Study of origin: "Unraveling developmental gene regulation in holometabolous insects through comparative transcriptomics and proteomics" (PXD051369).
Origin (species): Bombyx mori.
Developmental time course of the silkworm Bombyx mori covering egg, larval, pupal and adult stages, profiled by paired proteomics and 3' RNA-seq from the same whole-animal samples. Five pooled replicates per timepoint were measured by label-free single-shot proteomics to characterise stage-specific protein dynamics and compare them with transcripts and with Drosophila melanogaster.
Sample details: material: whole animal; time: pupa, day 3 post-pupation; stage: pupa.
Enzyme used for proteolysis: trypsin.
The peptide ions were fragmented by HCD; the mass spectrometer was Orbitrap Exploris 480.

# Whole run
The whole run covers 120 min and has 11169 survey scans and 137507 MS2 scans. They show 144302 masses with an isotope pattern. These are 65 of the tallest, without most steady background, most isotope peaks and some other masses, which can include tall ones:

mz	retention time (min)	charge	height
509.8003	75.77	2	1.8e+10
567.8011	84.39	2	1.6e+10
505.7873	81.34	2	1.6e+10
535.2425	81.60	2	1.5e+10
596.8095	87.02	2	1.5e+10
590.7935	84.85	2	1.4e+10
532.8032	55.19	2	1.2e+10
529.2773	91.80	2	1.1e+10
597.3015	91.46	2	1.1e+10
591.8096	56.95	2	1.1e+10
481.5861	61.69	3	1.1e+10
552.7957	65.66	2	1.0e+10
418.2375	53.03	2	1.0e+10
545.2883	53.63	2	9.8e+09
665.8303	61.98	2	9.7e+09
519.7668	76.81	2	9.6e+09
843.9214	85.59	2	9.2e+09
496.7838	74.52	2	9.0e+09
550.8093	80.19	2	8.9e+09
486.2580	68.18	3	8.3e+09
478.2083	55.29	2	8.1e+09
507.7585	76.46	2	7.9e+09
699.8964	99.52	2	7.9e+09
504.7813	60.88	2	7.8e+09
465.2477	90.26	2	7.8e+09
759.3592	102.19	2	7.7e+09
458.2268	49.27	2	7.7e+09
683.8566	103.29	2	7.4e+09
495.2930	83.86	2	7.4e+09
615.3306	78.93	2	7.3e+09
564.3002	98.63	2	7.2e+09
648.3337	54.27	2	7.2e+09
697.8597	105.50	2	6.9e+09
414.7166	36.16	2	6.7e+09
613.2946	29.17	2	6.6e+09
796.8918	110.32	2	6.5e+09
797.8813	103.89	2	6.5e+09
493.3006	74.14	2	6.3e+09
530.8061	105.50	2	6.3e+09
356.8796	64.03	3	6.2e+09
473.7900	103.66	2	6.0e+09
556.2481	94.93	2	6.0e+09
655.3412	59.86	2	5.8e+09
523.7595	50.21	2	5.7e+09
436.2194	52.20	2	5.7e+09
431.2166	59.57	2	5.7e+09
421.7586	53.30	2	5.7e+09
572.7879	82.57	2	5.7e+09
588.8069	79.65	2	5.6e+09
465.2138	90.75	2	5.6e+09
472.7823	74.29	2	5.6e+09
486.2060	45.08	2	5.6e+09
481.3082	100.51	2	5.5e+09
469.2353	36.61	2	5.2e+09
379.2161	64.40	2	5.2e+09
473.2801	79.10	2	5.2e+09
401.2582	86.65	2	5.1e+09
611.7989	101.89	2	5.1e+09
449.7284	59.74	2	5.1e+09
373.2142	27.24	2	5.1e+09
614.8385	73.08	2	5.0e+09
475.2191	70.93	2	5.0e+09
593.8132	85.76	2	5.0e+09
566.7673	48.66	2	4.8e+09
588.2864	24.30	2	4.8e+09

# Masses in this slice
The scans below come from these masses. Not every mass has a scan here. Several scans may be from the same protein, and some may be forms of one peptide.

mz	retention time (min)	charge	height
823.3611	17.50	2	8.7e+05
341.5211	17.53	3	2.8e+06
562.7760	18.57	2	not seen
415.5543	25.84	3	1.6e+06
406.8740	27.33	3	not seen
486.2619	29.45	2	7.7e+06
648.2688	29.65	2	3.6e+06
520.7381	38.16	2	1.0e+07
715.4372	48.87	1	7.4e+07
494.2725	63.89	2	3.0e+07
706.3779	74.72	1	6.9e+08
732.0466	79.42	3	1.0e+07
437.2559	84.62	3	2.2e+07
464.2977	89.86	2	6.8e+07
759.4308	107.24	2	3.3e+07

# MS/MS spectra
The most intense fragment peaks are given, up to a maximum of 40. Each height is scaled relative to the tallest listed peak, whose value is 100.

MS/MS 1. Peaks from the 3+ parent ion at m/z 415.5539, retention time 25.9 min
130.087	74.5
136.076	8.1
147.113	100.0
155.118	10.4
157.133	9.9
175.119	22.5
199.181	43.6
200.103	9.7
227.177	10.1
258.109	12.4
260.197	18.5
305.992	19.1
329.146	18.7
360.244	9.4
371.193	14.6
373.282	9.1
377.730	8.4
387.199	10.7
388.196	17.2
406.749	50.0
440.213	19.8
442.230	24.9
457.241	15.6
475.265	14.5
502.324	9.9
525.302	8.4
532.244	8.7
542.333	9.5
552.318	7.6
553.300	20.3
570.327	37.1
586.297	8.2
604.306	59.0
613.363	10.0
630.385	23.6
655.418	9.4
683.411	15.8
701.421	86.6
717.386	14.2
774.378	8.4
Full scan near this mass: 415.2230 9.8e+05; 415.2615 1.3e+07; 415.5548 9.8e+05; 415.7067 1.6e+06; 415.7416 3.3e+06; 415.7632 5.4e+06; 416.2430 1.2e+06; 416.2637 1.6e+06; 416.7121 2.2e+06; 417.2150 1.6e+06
Sequence: unknown

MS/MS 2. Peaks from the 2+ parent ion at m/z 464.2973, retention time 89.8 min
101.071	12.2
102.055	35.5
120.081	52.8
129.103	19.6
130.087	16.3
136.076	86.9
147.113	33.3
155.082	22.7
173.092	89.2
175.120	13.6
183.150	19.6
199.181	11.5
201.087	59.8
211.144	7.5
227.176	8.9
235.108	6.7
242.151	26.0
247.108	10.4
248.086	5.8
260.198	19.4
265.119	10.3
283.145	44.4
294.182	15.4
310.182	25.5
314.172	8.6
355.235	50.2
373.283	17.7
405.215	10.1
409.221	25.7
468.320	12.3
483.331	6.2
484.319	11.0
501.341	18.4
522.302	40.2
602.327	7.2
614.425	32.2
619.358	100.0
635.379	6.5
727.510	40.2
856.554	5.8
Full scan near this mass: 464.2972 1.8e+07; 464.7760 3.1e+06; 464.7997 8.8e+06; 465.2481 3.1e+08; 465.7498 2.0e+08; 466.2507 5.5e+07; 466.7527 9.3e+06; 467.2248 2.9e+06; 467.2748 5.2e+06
Sequence: AELLQILK (secure, 99%)
Labelled peaks:
m/z 173.092: a2
m/z 201.087: b2
m/z 355.235: int(LLQ)
m/z 727.510: y6
m/z 102.055: E immonium
m/z 147.113: y1
m/z 614.425: y5
m/z 129.103: y1-H2O
m/z 260.198: y2
m/z 501.341: y4
m/z 373.283: y3
m/z 130.087: y1-NH3
m/z 468.320: int(LLQI)
m/z 101.071: Q immonium
m/z 484.319: y4-NH3
m/z 314.172: b3
m/z 483.331: y4-H2O
m/z 856.554: y7

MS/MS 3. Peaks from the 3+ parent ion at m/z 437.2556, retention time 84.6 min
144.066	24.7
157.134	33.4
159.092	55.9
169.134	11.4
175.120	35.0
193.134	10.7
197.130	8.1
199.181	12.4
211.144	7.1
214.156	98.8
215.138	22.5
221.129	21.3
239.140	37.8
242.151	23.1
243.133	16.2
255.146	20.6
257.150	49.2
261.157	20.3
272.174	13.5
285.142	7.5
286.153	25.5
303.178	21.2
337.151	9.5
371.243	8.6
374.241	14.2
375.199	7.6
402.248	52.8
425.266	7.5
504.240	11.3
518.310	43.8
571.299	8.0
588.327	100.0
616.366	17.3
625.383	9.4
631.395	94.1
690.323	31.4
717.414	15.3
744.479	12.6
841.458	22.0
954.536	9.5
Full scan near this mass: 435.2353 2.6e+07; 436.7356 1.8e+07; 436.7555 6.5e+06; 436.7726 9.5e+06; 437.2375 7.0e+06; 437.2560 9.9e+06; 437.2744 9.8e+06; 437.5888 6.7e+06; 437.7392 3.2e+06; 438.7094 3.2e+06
Sequence: LEILSESILHR (probable, 90%)
Labelled peaks:
m/z 175.120: y1
m/z 215.138: a2
m/z 841.458: y7
m/z 243.133: b2
m/z 954.536: y8
m/z 625.383: y5
m/z 425.266: y3

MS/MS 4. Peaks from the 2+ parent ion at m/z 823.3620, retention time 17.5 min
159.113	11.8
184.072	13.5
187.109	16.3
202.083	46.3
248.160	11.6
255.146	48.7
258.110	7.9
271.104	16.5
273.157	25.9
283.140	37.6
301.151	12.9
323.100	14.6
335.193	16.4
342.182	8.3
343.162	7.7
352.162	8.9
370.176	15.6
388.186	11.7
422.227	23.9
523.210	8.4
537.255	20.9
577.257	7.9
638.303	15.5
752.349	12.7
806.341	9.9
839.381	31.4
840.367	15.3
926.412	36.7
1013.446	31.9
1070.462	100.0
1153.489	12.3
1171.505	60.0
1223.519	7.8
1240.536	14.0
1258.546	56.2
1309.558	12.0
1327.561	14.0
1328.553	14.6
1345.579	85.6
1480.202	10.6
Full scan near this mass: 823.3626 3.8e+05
Sequence: GGSVSSTGSSSNTDSSTK (secure, 99%)
Labelled peaks:
m/z 1070.462: y11
m/z 1345.579: y14
m/z 1171.505: y12
m/z 1258.546: y13
m/z 202.083: b3
m/z 283.140: b4-H2O
m/z 926.412: y9
m/z 1013.446: y10
m/z 839.381: y8
m/z 273.157: a4
m/z 422.227: y4
m/z 537.255: y5
m/z 335.193: y3
m/z 187.109: int(SV)
m/z 370.176: b5-H2O
m/z 638.303: y6
m/z 1328.553: y14-NH3
m/z 1240.536: y13-H2O
m/z 1327.561: y14-H2O
m/z 184.072: b3-H2O
m/z 301.151: b4
m/z 752.349: y7
m/z 1153.489: y12-H2O
m/z 159.113: int(SV-CO)
m/z 388.186: b5
m/z 248.160: y2
m/z 577.257: y12-H2O²⁺

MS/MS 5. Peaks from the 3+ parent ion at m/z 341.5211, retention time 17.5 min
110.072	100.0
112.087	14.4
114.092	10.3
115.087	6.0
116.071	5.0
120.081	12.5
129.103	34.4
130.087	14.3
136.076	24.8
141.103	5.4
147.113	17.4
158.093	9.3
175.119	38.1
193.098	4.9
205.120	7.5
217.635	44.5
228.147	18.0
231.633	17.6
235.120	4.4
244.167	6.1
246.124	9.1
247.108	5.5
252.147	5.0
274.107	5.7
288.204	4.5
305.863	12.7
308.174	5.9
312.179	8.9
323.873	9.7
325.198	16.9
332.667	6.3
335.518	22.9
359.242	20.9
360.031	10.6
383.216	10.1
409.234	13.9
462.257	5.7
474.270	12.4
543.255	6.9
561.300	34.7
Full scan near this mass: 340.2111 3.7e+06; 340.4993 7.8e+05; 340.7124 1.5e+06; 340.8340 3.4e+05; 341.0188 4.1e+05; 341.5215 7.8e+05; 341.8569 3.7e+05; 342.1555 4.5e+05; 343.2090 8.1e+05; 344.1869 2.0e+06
Sequence: RAPHSDALR (secure, 99%)
Labelled peaks:
m/z 110.072: H immonium
m/z 175.119: y1
m/z 561.300: y5
m/z 335.518: prec-H2O³⁺
m/z 359.242: y3
m/z 228.147: b2
m/z 231.633: b4²⁺
m/z 325.198: b3
m/z 112.087: R-NH3 immonium
m/z 474.270: y4
m/z 158.093: y1-NH3
m/z 332.667: b6²⁺
m/z 308.174: b3-NH3
m/z 462.257: b4
m/z 288.204: y2
m/z 235.120: int(PH)

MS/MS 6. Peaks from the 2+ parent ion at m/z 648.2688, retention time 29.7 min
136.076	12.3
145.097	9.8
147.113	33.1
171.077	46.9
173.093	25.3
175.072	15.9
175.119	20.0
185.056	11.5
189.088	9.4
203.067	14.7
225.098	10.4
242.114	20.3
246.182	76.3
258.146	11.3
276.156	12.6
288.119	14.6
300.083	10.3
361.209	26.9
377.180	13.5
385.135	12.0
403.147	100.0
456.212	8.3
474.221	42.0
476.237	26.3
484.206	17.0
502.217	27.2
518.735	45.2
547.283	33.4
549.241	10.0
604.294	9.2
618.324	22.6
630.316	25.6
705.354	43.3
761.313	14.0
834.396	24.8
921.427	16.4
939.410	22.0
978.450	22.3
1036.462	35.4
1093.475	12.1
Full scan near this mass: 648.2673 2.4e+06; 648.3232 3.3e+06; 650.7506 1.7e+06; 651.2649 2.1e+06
Sequence: DSDGSESAGLSDR (secure, 99%)
Labelled peaks:
m/z 705.354: y7
m/z 547.283: y5
m/z 834.396: y8
m/z 618.324: y6
m/z 978.450: y10
m/z 175.119: y1
m/z 921.427: y9
m/z 175.072: a2
m/z 203.067: b2
m/z 288.119: int(ESA)
m/z 377.180: y3
m/z 1093.475: y11
m/z 185.056: b2-H2O
m/z 258.146: int(GLS)
m/z 300.083: b3-H2O

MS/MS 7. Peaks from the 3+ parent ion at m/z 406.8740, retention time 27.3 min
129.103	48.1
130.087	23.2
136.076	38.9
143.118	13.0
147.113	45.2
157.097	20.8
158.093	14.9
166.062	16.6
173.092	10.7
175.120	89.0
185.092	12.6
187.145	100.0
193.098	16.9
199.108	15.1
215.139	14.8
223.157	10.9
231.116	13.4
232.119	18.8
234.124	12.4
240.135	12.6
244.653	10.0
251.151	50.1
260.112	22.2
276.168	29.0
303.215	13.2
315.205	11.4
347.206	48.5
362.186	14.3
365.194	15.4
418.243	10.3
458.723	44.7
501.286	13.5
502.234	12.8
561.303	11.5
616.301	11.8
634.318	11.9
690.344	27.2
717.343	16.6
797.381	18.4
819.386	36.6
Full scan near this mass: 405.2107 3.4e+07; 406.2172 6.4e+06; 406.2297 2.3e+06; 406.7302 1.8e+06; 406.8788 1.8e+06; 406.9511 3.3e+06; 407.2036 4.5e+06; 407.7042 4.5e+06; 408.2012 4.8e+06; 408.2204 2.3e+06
Sequence: TLSPEEEEKR as its M+1 isotope (secure, 99%)
Labelled peaks:
m/z 187.145: a2
m/z 175.120: y1
m/z 458.723: y7²⁺
m/z 819.386: y6
m/z 690.344: y5
m/z 158.093: y1-NH3
m/z 215.139: b2
m/z 303.215: y2
m/z 502.234: y8²⁺
m/z 561.303: y4

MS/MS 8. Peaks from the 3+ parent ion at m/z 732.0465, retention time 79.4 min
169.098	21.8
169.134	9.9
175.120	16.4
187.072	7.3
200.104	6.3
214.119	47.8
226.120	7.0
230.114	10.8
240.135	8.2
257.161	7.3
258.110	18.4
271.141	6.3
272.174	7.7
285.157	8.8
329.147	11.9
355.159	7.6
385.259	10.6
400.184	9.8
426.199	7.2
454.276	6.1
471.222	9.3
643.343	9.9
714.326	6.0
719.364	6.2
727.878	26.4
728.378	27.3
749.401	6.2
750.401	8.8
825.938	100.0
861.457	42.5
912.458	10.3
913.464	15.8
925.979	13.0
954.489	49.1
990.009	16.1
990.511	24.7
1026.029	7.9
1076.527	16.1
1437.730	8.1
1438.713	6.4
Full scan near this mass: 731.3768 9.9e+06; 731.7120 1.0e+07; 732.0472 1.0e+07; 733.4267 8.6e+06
Sequence: AAAAGEAPVPMAQLRDEELPR as its M+2 isotope (secure, 99%)
Labelled peaks:
m/z 825.938: y14²⁺
m/z 954.489: y17²⁺
m/z 214.119: b3
m/z 861.457: y15²⁺
m/z 728.378: y12²⁺ 13C
m/z 727.878: y12²⁺
m/z 990.511: y18²⁺ 13C
m/z 169.098: int(AP)
m/z 258.110: int(AGE)
m/z 175.120: y1
m/z 990.009: y18²⁺
m/z 925.979: y16²⁺
m/z 329.147: int(AAGE)
m/z 385.259: y3
m/z 643.343: y5
m/z 471.222: b6
m/z 285.157: b4
m/z 1437.730: y12-NH3
m/z 272.174: y2
m/z 187.072: int(GE)
m/z 257.161: a4
m/z 200.104: int(AQ)
m/z 271.141: int(AAAG)
m/z 719.364: y12-NH3²⁺

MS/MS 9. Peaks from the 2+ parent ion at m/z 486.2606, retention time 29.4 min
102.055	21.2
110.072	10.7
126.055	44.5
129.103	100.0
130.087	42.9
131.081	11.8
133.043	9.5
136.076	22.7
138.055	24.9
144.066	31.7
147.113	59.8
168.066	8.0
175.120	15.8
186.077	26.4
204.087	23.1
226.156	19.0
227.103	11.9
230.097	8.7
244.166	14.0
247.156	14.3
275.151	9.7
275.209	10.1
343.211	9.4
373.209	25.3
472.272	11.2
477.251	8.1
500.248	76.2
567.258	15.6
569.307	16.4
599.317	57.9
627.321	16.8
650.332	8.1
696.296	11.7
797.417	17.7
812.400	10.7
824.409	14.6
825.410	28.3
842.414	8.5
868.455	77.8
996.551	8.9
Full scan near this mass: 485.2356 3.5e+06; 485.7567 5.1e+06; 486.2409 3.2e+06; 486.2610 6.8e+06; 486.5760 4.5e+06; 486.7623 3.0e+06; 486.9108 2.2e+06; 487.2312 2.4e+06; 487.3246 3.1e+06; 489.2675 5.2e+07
Sequence: RLDDVPEK (uncertain, 55%) or something unlisted (uncertain, 45%)
Labelled peaks:
m/z 129.103: y1-H2O
m/z 500.248: b4
m/z 147.113: y1
m/z 599.317: b5
m/z 130.087: y1-NH3
m/z 825.410: b7
m/z 373.209: y3
m/z 102.055: E immonium
m/z 797.417: a7

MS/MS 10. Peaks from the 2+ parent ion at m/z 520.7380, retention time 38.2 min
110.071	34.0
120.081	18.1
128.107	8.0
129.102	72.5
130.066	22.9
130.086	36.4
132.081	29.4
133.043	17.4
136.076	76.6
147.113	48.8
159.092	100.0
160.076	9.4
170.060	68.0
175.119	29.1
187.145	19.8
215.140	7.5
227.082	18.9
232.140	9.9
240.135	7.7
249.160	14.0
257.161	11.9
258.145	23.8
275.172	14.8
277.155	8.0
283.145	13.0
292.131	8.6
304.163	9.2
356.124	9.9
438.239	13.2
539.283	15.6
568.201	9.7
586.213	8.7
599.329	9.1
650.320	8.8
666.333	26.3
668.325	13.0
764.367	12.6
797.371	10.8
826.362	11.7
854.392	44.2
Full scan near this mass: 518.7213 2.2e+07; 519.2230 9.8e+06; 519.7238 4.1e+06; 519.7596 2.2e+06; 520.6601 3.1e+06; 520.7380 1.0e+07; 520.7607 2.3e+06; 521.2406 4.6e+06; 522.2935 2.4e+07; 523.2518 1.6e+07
Sequence: WGEETYQK (secure, 99%)
Labelled peaks:
m/z 159.092: W immonium
m/z 136.076: Y immonium
m/z 129.102: y1-H2O
m/z 147.113: y1
m/z 854.392: y7
m/z 130.086: y1-NH3
m/z 258.145: y2-NH3
m/z 539.283: y4
m/z 275.172: y2
m/z 438.239: y3
m/z 668.325: y5
m/z 257.161: y2-H2O
m/z 797.371: y6
m/z 650.320: y5-H2O
m/z 292.131: int(YQ)

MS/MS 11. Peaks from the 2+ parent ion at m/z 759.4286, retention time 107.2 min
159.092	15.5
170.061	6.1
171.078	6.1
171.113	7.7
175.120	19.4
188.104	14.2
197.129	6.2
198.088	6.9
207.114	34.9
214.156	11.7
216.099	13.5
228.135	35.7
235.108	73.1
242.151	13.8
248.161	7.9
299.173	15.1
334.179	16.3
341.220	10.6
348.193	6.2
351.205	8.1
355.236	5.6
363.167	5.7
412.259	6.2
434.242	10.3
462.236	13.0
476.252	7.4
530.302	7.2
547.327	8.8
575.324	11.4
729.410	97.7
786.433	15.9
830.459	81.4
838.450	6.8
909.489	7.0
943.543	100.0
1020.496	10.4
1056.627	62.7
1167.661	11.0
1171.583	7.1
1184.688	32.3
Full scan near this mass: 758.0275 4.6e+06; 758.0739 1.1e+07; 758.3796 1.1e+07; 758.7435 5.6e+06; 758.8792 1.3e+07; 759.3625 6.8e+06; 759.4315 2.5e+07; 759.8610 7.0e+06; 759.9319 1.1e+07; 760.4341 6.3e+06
Sequence: YAVQLLTPAMLAAR (secure, 99%)
Labelled peaks:
m/z 943.543: y9
m/z 729.410: y7
m/z 830.459: y8
m/z 235.108: b2
m/z 1056.627: y10
m/z 228.135: int(VQ)
m/z 207.114: a2
m/z 1184.688: y11
m/z 175.120: y1
m/z 334.179: b3
m/z 299.173: int(AVQ)
m/z 242.151: int(QL)
m/z 462.236: b4
m/z 214.156: int(QL-CO)
m/z 575.324: b5
m/z 1167.661: y11-NH3
m/z 341.220: int(VQL)
m/z 171.113: int(AV)
m/z 412.259: int(AVQL)
m/z 355.236: int(QLL)
Probably co-isolated: NTMDFAYQLWTK/2 at m/z 759.36, with b2 216.099, y2 248.161, y3 434.242, y4 547.327, y6 838.450, y7 909.489, y9 1171.583

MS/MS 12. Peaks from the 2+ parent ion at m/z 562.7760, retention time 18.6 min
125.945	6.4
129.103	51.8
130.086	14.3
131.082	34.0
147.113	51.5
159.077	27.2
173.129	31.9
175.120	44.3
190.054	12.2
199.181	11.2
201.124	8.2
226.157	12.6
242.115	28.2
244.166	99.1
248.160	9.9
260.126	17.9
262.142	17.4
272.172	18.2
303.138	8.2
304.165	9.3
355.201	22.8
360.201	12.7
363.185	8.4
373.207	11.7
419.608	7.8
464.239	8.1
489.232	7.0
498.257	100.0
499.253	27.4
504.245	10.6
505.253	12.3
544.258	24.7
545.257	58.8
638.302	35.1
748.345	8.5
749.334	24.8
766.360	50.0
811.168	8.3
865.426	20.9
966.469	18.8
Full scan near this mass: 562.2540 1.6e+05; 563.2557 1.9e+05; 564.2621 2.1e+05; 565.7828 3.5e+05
Sequence: SATVQSSTTDK (secure, 99%)
Labelled peaks:
m/z 129.103: y1-H2O
m/z 147.113: y1
m/z 766.360: y7
m/z 638.302: y6
m/z 131.082: a2
m/z 242.115: b3-H2O
m/z 159.077: b2
m/z 749.334: y7-NH3
m/z 865.426: y8
m/z 966.469: y9
m/z 260.126: b3
m/z 262.142: y2
m/z 130.086: y1-NH3
m/z 748.345: y7-H2O
m/z 363.185: y3
m/z 464.239: y4

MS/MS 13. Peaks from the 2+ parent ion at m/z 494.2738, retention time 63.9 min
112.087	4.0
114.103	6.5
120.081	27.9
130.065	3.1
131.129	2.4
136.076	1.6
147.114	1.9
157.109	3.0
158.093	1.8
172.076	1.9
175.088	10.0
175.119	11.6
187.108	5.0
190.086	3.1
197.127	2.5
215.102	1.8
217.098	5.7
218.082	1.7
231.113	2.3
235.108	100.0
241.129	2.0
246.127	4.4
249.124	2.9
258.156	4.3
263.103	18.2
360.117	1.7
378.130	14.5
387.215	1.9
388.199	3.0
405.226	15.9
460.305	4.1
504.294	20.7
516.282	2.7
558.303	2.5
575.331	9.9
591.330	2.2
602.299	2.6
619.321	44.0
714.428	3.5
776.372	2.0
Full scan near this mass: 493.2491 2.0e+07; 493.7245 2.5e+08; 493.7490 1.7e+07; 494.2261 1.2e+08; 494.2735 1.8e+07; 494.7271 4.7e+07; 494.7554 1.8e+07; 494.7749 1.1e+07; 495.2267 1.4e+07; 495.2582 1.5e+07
Sequence: C(cam)IQNLLAR (probable, 90%)
Labelled peaks:
m/z 175.119: y1
m/z 246.127: a2
m/z 112.087: R-NH3 immonium
m/z 714.428: y6
m/z 157.109: y1-H2O
m/z 158.093: y1-NH3

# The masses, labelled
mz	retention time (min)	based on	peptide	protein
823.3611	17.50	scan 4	GGSVSSTGSSSNTDSSTK	ser1
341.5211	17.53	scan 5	RAPHSDALR	Eukaryotic translation initiation factor 4 gamma 2 (A0A8R2HQR7)
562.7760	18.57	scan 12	SATVQSSTTDK	ser1
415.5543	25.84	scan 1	unassigned	-
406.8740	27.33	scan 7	TLSPEEEEKR as its M+1 isotope	Eukaryotic translation initiation factor 4 gamma 2 (A0A8R2HQR7)
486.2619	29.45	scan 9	RLDDVPEK (uncertain)	Eukaryotic translation initiation factor 4 gamma 2 (A0A8R2HQR7), if the peptide is right
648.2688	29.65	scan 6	DSDGSESAGLSDR	ser1
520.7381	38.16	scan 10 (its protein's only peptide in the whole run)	WGEETYQK	palmitoyl-protein hydrolase (A0A8R2LTV3) (rests on one peptide)
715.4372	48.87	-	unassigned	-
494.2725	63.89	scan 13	C(cam)IQNLLAR	Eukaryotic translation initiation factor 4 gamma 2 (A0A8R2HQR7)
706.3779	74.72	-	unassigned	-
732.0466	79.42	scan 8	AAAAGEAPVPMAQLRDEELPR as its M+2 isotope	Eukaryotic translation initiation factor 4 gamma 2 (A0A8R2HQR7)
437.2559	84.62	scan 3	LEILSESILHR	Eukaryotic translation initiation factor 4 gamma 2 (A0A8R2HQR7)
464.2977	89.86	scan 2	AELLQILK	RuvB-like helicase (A0A8R1WGY9)
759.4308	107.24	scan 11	YAVQLLTPAMLAAR	RuvB-like helicase (A0A8R1WGY9)

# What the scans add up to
- Scans 2 and 11: 2 peptides of RuvB-like helicase (101739823, A0A8R1WGY9). These scans cover residues 369-376 and 405-418 of its 456 residues.
- Scans 3, 5, 7, 8 and 13: 5 peptides of Eukaryotic translation initiation factor 4 gamma 2 (A0A8R2HQR7). These scans cover residues 51-60, 80-98, 170-190 and 400-408 of its 672 residues. Scan 9 may belong here too.
- Scans 4, 6 and 12: 3 peptides of Sericin 1 (ser1, P07856). These scans cover residues 207-219, 627-644 and 1092-1102 of its 1186 residues.